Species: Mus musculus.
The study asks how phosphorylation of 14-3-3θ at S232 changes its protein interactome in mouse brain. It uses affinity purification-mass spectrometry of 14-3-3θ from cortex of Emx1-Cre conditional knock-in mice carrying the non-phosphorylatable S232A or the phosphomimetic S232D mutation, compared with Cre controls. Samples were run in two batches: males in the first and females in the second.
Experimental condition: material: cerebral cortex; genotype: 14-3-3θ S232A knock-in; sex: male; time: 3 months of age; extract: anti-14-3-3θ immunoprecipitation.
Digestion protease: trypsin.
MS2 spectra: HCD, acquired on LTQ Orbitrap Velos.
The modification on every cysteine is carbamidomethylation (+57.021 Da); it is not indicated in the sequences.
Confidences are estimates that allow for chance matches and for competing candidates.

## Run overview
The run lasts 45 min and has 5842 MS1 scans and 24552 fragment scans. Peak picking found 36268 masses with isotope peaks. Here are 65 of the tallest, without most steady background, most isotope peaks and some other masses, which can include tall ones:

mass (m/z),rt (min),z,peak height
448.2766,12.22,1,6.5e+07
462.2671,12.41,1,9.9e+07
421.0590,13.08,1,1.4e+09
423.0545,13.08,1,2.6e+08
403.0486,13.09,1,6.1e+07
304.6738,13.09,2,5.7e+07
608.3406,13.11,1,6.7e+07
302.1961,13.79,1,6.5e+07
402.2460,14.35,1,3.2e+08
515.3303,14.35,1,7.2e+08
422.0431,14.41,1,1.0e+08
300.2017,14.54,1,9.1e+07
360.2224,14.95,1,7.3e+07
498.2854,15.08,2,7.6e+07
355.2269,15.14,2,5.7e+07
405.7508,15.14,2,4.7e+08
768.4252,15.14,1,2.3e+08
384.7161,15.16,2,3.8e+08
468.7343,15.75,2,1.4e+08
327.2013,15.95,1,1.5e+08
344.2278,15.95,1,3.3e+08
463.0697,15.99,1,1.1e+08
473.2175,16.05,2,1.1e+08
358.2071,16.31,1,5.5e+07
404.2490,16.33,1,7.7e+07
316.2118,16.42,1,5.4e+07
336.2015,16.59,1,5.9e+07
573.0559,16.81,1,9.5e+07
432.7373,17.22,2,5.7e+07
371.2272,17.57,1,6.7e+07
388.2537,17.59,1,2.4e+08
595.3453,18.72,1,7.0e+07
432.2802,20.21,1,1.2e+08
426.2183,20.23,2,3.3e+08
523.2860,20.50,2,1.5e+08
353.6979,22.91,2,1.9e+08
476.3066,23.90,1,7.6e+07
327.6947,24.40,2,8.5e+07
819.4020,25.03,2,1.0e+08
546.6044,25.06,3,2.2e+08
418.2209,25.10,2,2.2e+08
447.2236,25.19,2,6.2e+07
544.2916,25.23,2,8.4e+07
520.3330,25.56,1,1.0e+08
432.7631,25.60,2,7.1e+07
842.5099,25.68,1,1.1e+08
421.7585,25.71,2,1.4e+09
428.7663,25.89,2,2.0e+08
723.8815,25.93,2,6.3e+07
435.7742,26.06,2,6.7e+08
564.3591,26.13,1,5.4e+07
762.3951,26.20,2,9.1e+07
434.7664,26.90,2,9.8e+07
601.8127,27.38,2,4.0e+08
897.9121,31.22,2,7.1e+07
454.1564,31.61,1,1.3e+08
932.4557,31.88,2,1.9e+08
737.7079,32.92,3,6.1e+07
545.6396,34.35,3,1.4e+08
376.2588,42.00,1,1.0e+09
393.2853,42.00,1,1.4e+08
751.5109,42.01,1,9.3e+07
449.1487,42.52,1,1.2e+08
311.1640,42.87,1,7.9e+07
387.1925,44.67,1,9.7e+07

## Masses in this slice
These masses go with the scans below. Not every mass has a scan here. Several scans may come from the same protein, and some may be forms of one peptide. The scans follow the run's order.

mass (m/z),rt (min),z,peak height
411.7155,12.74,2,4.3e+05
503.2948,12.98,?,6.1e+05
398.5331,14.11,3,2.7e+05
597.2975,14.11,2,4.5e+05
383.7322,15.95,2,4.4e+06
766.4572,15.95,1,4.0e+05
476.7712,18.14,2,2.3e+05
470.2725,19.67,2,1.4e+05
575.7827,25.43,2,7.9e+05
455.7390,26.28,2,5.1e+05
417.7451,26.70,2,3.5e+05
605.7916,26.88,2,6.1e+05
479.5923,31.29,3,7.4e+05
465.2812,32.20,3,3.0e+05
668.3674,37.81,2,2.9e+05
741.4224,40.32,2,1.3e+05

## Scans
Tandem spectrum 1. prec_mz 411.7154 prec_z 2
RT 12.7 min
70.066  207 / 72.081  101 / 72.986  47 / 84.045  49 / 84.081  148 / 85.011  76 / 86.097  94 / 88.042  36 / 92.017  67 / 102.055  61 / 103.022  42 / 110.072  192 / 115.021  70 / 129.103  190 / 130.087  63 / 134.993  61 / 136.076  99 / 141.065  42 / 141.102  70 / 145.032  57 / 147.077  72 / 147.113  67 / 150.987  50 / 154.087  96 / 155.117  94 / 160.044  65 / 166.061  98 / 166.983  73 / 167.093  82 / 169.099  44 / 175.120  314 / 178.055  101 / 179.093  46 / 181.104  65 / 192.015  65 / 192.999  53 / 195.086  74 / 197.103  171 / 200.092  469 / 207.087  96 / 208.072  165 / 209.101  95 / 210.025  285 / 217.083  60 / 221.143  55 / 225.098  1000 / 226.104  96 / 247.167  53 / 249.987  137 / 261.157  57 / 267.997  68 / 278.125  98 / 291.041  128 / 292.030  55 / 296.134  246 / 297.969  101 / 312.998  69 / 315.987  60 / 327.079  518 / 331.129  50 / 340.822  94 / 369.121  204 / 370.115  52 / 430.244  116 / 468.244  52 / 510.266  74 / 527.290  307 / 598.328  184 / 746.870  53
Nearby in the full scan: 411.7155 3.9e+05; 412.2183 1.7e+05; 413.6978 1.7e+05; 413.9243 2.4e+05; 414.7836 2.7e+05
Marked peaks:
mz,ion
175.120,y1+
430.244,y4+
527.290,y5+
598.328,y6+
225.098,b2+
296.134,b3+
510.266,y5-NH3+
207.087,b2-H2O+
278.125,b3-H2O+
197.103,a2+
70.066,imm(P)
110.072,imm(H)
Rank 1: SHAPPGTR
Certainty: 0.95
Source protein: Protein bassoon (Bsn, O88737)

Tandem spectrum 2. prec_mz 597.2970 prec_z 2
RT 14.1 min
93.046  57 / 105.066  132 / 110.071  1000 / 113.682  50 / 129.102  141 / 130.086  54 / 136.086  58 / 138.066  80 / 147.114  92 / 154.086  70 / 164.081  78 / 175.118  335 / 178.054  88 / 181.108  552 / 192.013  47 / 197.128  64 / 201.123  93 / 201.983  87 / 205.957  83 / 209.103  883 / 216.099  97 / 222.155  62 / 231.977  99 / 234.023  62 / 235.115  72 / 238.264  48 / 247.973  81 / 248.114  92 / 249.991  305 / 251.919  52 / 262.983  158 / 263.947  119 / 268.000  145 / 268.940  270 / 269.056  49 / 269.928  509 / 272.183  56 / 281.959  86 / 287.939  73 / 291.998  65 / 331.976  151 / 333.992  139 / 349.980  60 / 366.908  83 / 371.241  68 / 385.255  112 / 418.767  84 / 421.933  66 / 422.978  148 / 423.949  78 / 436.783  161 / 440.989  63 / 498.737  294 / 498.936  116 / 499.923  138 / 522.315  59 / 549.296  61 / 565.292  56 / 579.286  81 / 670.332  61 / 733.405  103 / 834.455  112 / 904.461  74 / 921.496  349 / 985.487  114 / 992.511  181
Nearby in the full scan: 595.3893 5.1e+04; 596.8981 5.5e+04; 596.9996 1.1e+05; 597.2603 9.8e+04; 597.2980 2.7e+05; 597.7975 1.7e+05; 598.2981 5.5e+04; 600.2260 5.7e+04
Marked peaks:
mz,ion
175.118,y1+
385.255,y3+
522.315,y4+
985.487,y9+
209.103,b2+
733.405,y7-CH4SO+
834.455,y8-CH4SO+
181.108,a2+
565.292,prec-CH4SO++
110.071,imm(H)
Rank 1: HASTGAM[Oxidation]HPLR
Certainty: 0.90
Source protein: Voltage-gated inwardly rectifying potassium channel KCNH2 (Kcnh2, O35219)

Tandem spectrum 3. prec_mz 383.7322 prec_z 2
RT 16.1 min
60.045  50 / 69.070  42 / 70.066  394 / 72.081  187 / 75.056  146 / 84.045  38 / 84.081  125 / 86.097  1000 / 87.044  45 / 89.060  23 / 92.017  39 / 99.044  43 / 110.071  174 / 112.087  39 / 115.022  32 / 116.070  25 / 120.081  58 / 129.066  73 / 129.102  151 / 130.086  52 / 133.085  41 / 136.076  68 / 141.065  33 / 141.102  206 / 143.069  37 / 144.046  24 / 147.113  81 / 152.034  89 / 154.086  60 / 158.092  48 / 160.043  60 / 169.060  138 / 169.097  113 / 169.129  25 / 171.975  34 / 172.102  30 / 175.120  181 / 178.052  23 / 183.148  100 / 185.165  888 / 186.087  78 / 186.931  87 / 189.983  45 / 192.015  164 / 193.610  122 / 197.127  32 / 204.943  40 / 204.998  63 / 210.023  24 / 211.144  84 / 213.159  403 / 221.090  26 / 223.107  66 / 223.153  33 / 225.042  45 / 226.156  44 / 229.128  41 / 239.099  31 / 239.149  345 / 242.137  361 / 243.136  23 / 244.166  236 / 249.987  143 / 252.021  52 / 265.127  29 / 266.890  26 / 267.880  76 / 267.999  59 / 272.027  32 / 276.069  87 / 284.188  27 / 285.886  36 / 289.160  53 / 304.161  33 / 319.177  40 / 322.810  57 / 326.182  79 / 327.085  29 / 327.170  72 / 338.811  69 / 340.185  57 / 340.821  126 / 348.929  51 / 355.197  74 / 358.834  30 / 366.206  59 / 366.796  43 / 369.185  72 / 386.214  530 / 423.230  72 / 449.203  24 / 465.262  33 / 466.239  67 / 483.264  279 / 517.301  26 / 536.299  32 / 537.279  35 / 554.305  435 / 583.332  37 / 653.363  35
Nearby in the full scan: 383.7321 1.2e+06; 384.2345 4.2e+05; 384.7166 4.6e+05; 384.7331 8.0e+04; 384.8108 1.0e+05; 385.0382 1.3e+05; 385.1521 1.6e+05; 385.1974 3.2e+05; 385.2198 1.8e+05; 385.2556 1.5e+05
Marked peaks:
mz,ion
175.120,y1+
289.160,y3+
386.214,y4+
193.610,y4++
483.264,y5+
242.137,y5++
554.305,y6+
653.363,y7+
213.159,b2+
158.092,y1-NH3+
369.185,y4-NH3+
466.239,y5-NH3+
537.279,y6-NH3+
185.165,a2+
141.102,int. AP-CO
169.097,int. AP
70.066,imm(P)
72.081,imm(V)
86.097,imm(L/I)
112.087,imm(R-NH3)
Rank 1: IVAPPGGR
Certainty: 0.99
Source protein: Dihydropyrimidinase-related protein 2 (Dpysl2, O08553) (or a close relative)

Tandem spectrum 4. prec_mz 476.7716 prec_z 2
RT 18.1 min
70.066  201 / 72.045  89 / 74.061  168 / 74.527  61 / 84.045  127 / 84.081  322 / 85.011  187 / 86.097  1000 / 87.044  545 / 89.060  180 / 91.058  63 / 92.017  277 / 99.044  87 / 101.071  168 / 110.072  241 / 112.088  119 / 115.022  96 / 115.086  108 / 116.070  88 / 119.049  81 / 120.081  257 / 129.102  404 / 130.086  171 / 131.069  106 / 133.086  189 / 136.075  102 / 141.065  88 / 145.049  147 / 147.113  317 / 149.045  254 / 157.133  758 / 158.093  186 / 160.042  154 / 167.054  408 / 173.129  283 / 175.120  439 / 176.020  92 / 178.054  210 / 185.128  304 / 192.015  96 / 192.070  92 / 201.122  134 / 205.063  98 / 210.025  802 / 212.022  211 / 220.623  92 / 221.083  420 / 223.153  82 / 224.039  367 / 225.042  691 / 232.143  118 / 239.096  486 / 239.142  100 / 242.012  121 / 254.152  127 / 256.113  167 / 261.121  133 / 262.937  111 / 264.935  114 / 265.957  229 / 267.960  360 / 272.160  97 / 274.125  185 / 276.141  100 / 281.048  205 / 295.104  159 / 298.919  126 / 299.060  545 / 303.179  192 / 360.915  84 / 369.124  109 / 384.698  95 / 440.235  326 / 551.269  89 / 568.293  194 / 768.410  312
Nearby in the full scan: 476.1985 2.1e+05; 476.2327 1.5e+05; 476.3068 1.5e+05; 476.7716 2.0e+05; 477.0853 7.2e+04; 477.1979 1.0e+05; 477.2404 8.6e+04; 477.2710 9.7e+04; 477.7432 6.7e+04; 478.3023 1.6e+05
Marked peaks:
mz,ion
175.120,y1+
232.143,y2+
303.179,y3+
440.235,y4+
220.623,y4++
568.293,y5+
768.410,y7+
185.128,b2+
272.160,b3+
158.093,y1-NH3+
551.269,y5-NH3+
276.141,y5-NH3++
254.152,b3-H2O+
157.133,a2+
84.045,imm(Q-NH3)
86.097,imm(L/I)
101.071,imm(Q)
110.072,imm(H)
112.088,imm(R-NH3)
Rank 1: ALSLQHAGR
Certainty: 0.99
Source protein: Alsin (Als2, Q920R0)

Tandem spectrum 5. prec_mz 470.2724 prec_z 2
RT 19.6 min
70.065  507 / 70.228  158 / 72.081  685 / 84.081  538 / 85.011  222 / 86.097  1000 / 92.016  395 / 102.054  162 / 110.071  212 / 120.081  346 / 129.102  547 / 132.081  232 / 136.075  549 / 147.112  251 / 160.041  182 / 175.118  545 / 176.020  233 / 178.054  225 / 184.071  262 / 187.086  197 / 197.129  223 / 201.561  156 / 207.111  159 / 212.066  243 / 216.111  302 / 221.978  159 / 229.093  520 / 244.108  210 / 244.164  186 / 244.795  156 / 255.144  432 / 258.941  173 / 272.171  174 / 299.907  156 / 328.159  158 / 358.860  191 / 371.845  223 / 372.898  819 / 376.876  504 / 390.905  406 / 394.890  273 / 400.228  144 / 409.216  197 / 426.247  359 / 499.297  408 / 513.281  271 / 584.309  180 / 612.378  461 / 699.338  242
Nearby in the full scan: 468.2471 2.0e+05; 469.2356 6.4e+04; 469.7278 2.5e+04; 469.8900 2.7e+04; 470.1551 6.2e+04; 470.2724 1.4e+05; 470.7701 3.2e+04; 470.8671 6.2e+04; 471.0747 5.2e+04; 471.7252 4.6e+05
Marked peaks:
mz,ion
175.118,y1+
272.171,y2+
400.228,y3+
499.297,y4+
612.378,y5+
229.093,b2+
328.159,b3+
255.144,y2-NH3+
212.066,b2-NH3+
70.065,imm(P)
72.081,imm(V)
86.097,imm(L/I)
Rank 1: NNVLVQPR
Certainty: 0.99
Source protein: Small G protein signaling modulator 1 (Sgsm1, Q8BPQ7)

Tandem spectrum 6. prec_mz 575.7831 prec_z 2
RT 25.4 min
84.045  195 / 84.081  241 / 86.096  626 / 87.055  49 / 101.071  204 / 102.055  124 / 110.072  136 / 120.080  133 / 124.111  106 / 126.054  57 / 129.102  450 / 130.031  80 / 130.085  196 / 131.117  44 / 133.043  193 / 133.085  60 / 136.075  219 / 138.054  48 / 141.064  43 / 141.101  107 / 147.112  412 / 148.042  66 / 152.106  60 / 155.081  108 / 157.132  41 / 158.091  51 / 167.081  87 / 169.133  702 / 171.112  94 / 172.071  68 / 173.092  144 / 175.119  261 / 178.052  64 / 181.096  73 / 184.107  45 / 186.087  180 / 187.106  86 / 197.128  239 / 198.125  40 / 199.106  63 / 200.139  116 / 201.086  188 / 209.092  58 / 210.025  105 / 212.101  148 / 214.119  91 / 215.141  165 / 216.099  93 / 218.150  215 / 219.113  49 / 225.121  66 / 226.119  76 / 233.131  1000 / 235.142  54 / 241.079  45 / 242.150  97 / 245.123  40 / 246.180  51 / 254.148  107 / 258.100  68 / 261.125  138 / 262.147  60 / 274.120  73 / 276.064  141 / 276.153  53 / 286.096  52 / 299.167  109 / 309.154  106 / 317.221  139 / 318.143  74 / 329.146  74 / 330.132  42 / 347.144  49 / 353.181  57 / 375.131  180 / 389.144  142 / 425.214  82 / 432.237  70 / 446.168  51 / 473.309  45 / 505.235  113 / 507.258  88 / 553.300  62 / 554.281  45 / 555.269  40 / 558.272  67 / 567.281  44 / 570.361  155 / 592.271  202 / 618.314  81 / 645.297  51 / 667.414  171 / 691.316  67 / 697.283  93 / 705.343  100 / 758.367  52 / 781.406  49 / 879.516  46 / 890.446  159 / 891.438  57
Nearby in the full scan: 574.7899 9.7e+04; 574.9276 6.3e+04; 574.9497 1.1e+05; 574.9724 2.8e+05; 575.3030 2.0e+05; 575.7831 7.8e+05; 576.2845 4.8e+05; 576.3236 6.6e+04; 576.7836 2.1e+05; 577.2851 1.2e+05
Marked peaks:
mz,ion
147.112,y1+
218.150,y2+
317.221,y3+
432.237,y4+
592.271,y5+
705.343,y6+
353.181,y6++
890.446,y8+
261.125,b2+
318.143,b3+
129.102,y1-H2O+
130.085,y1-NH3+
200.139,y2-H2O+
197.128,b2-CH4SO+
254.148,b3-CH4SO+
233.131,a2+
567.281,prec-NH3++
299.167,int. IGQ
375.131,int. CDV
389.144,int. ICD
446.168,int. CDVA
84.045,imm(Q-NH3)
84.081,imm(K-NH3)
86.096,imm(L/I)
101.071,imm(Q)
133.043,imm(C(cam))
Rank 1: M[Oxidation]IGQICDVAK
Certainty: 0.99
Source protein: Tuberin (Tsc2, Q61037)

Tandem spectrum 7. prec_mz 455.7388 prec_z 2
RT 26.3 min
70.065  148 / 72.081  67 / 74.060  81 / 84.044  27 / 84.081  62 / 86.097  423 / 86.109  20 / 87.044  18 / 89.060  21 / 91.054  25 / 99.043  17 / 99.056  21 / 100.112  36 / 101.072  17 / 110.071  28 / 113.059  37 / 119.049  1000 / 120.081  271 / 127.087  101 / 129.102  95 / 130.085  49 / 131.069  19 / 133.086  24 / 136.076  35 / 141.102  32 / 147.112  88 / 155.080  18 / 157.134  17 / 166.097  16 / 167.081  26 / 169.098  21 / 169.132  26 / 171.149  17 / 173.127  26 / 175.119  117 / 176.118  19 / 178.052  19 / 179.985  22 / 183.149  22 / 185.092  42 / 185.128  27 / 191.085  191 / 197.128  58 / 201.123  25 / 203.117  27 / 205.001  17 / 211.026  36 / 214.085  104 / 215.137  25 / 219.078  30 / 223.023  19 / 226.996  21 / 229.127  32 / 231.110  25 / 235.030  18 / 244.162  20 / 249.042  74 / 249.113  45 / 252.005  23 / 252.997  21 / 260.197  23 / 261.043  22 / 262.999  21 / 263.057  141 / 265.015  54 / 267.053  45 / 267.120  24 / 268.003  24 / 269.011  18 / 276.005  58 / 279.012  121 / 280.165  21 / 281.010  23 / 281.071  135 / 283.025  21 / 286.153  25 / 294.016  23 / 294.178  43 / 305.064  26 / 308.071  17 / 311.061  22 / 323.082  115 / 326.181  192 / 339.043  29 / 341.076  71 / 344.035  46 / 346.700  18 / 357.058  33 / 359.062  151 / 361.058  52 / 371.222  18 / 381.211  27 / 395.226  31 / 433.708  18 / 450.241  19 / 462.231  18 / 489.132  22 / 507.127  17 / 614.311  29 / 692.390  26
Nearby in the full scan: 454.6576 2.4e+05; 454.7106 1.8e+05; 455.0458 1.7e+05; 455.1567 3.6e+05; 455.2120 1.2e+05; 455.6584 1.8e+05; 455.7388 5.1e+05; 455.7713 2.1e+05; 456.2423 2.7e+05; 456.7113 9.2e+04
Marked peaks:
mz,ion
147.112,y1+
294.178,y2+
395.226,y3+
692.390,y6+
346.700,y6++
219.078,b2+
129.102,y1-H2O+
130.085,y1-NH3+
155.080,b2-CH4SO+
191.085,a2+
70.065,imm(P)
74.060,imm(T)
84.081,imm(K-NH3)
86.097,imm(L/I)
120.081,imm(F)
Rank 1: M[Oxidation]APSLTFK
Certainty: 0.90
Source protein: Neurofibromin (Nf1, Q04690)

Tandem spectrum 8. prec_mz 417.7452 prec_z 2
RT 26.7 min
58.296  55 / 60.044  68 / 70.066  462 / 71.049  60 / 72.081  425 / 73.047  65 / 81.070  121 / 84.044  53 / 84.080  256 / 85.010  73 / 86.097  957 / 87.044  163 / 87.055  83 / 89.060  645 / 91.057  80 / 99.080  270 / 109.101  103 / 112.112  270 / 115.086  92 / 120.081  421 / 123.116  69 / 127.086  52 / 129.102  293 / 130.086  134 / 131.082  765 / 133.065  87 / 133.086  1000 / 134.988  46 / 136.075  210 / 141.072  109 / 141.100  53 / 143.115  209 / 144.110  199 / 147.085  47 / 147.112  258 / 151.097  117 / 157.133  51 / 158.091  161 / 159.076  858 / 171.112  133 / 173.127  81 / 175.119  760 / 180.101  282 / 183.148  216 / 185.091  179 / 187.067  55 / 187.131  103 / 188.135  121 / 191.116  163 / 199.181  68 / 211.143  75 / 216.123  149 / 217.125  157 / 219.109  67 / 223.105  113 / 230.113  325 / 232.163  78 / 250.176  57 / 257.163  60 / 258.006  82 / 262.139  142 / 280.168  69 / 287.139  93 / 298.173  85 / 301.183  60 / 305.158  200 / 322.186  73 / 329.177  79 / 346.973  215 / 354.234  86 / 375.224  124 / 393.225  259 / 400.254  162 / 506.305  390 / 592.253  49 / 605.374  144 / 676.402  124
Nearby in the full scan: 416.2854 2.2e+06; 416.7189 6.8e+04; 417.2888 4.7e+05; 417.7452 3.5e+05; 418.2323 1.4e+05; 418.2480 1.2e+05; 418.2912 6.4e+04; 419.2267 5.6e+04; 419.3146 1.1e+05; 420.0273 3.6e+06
Marked peaks:
mz,ion
175.119,y1+
322.186,y2+
393.225,y3+
506.305,y4+
605.374,y5+
676.402,y6+
159.076,b2+
230.113,b3+
329.177,b4+
158.091,y1-NH3+
305.158,y2-NH3+
60.044,a1+
131.082,a2+
72.081,imm(V)
86.097,imm(L/I)
120.081,imm(F)
Rank 1: SAAVIAFR
Certainty: 0.99
Source protein: Neurofibromin (Nf1, Q04690)

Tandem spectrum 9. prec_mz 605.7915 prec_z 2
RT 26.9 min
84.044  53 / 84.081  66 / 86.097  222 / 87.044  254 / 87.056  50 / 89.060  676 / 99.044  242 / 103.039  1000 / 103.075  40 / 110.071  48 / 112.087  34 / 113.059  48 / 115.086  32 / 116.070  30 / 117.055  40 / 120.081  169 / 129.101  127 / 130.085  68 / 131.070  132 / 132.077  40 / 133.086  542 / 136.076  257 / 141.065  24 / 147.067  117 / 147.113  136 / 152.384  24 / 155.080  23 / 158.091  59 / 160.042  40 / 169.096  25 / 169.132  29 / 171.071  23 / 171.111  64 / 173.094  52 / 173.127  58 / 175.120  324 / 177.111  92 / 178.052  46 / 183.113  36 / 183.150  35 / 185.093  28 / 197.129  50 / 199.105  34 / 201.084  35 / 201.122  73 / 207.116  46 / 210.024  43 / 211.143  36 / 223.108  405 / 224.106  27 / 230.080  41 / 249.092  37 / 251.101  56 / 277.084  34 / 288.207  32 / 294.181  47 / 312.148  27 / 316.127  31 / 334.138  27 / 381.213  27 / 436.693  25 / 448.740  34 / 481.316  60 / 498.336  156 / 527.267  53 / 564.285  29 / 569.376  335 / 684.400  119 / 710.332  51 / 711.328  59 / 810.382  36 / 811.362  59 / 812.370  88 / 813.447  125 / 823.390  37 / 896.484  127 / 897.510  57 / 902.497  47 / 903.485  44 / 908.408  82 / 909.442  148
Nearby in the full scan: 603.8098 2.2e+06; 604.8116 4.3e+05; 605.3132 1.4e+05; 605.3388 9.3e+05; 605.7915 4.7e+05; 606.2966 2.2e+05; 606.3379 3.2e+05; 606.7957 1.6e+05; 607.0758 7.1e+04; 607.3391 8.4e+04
Marked peaks:
mz,ion
175.120,y1+
288.207,y2+
498.336,y4+
569.376,y5+
684.400,y6+
813.447,y7+
251.101,b2+
158.091,y1-NH3+
481.316,y4-NH3+
896.484,y8-CH4SO+
334.138,b3-CH4SO+
223.108,a2+
84.044,imm(E-H2O)
86.097,imm(L/I)
112.087,imm(R-NH3)
136.076,imm(Y)
Rank 1: SYM[Oxidation]EDAPLLR
Certainty: 0.99
Source protein: Tuberin (Tsc2, Q61037)

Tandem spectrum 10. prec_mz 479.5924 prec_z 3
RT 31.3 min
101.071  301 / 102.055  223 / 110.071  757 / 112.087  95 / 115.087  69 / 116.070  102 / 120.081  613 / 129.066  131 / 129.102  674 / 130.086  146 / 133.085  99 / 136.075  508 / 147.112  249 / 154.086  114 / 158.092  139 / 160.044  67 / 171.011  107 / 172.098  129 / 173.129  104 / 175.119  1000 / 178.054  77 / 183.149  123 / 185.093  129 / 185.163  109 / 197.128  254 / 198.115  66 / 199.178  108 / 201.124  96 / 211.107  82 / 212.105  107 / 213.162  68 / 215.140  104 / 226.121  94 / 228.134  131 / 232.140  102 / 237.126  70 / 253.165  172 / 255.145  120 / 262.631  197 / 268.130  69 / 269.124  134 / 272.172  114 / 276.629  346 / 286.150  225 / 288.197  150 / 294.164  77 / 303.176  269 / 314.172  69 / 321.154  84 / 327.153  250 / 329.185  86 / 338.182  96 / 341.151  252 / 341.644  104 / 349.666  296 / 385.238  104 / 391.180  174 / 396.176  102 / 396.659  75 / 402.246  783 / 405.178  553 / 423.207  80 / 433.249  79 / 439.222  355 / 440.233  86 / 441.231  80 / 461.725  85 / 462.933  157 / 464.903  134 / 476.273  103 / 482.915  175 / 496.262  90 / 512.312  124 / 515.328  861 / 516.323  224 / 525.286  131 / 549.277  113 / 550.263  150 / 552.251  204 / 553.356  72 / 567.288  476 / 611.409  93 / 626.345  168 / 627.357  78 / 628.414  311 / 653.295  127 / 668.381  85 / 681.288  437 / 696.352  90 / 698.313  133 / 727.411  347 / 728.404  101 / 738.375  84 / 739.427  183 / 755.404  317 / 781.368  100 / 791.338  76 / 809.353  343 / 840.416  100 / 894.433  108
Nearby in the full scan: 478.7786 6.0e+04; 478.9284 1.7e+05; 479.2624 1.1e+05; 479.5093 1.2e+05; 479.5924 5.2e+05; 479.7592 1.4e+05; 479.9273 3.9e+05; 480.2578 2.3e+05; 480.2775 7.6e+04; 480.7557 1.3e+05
Marked peaks:
mz,ion
175.119,y1+
303.176,y2+
402.246,y3+
515.328,y4+
628.414,y5+
294.164,b2+
423.207,b3+
212.105,b3++
552.251,b4+
276.629,b4++
681.288,b5+
341.151,b5++
809.353,b6+
405.178,b6++
461.725,b7++
158.092,y1-NH3+
286.150,y2-NH3+
791.338,b6-H2O+
396.176,b6-H2O++
653.295,a5+
101.071,imm(Q)
102.055,imm(E)
110.071,imm(H)
112.087,imm(R-NH3)
Rank 1: HREEEQLLVQR
Certainty: 0.99
Source protein: Protein bassoon (Bsn, O88737)

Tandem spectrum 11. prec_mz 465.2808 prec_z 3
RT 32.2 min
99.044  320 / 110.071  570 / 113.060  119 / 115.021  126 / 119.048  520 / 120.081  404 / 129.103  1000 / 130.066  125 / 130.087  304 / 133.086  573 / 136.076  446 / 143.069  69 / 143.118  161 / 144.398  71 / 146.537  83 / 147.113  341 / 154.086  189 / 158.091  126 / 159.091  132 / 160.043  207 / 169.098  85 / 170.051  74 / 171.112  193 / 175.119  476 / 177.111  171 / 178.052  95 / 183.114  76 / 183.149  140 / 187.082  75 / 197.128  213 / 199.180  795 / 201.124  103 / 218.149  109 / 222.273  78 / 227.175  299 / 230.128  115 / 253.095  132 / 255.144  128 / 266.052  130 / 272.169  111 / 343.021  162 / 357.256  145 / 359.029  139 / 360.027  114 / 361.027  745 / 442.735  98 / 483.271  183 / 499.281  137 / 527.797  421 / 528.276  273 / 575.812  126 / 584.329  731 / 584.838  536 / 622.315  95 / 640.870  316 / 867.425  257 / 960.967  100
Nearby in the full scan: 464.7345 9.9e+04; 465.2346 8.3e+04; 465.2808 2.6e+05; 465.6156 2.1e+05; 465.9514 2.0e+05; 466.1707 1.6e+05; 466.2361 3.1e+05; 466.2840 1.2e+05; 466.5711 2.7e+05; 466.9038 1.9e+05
Marked peaks:
mz,ion
175.119,y1+
272.169,y2+
483.271,y4+
442.735,y8++
499.281,y9++
527.797,y10++
584.329,y11++
640.870,y12++
227.175,b2+
158.091,y1-NH3+
255.144,y2-NH3+
575.812,y11-NH3++
199.180,a2+
Rank 1: ILLGLGTSRPNPR
Certainty: 0.99
Source protein: Tuberin (Tsc2, Q61037)

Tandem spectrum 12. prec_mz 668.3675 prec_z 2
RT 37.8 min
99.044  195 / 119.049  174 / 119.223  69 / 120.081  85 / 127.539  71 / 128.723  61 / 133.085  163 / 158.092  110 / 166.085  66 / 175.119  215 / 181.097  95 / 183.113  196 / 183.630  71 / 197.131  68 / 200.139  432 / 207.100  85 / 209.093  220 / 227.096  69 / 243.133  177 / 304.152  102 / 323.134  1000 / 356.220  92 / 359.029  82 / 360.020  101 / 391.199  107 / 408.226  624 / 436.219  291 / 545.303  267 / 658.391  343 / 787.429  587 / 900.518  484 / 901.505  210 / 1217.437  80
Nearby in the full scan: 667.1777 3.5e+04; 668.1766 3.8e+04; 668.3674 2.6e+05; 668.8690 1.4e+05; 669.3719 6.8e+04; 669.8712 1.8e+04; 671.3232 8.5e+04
Marked peaks:
mz,ion
175.119,y1+
545.303,y4+
658.391,y5+
787.429,y6+
900.518,y7+
209.093,b2+
323.134,b3+
436.219,b4+
158.092,y1-NH3+
181.097,a2+
408.226,a4+
243.133,int. LE
356.220,int. ILE
Rank 1: [Gln->pyro-Glu]-QPNILEILQER
Certainty: 0.99
Source protein: E3 ubiquitin-protein ligase HECW2 (Hecw2, Q6I6G8)

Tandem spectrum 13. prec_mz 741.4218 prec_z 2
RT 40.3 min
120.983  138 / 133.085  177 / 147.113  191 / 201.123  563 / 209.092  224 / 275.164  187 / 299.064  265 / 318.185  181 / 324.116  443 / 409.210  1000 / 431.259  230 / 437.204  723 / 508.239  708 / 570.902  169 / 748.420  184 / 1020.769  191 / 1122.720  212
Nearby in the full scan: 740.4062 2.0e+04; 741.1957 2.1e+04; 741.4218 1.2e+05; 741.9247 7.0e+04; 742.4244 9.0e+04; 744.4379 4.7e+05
Marked peaks:
mz,ion
147.113,y1+
431.259,y4+
209.092,b2+
324.116,b3+
437.204,b4+
508.239,b5+
409.210,a4+
Rank 1: [Gln->pyro-Glu]-QPDIALLGFLGVQK
Certainty: 0.90
Source protein: Alsin (Als2, Q920R0)

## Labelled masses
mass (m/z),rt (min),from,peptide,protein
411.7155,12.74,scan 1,SHAPPGTR,Bsn
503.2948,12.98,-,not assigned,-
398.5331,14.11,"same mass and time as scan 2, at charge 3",HASTGAM[Oxidation]HPLR,Kcnh2
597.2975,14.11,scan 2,HASTGAM[Oxidation]HPLR,Kcnh2
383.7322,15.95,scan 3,IVAPPGGR,Dpysl2 (or a close relative)
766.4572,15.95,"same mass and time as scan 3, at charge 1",IVAPPGGR,Dpysl2 (or a close relative)
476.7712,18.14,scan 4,ALSLQHAGR,Als2
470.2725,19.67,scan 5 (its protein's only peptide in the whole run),NNVLVQPR,Sgsm1 (rests on one peptide)
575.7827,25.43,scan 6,M[Oxidation]IGQICDVAK,Tsc2
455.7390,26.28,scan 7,M[Oxidation]APSLTFK,Nf1
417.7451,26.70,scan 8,SAAVIAFR,Nf1
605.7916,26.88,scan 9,SYM[Oxidation]EDAPLLR,Tsc2
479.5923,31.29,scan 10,HREEEQLLVQR,Bsn
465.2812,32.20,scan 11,ILLGLGTSRPNPR,Tsc2
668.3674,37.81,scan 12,[Gln->pyro-Glu]-QPNILEILQER,Hecw2
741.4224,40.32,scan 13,[Gln->pyro-Glu]-QPDIALLGFLGVQK,Als2

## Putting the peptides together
- Scans 1 and 10: 2 peptides of Protein bassoon (Bsn, O88737). These scans cover residues 1856-1863 and 2412-2422 of its 3942 residues.
- Scans 4 and 13: 2 peptides of Alsin (Als2, Q920R0). These scans cover residues 916-924 and 1508-1521 of its 1651 residues.
- Scans 6, 9 and 11: 3 peptides of Tuberin (Tsc2, Q61037). These scans cover residues 17-29, 60-69 and 284-293 of its 1814 residues.
- Scans 7 and 8: 2 peptides of Neurofibromin (Nf1, Q04690). These scans cover residues 462-469 and 2174-2181 of its 2841 residues.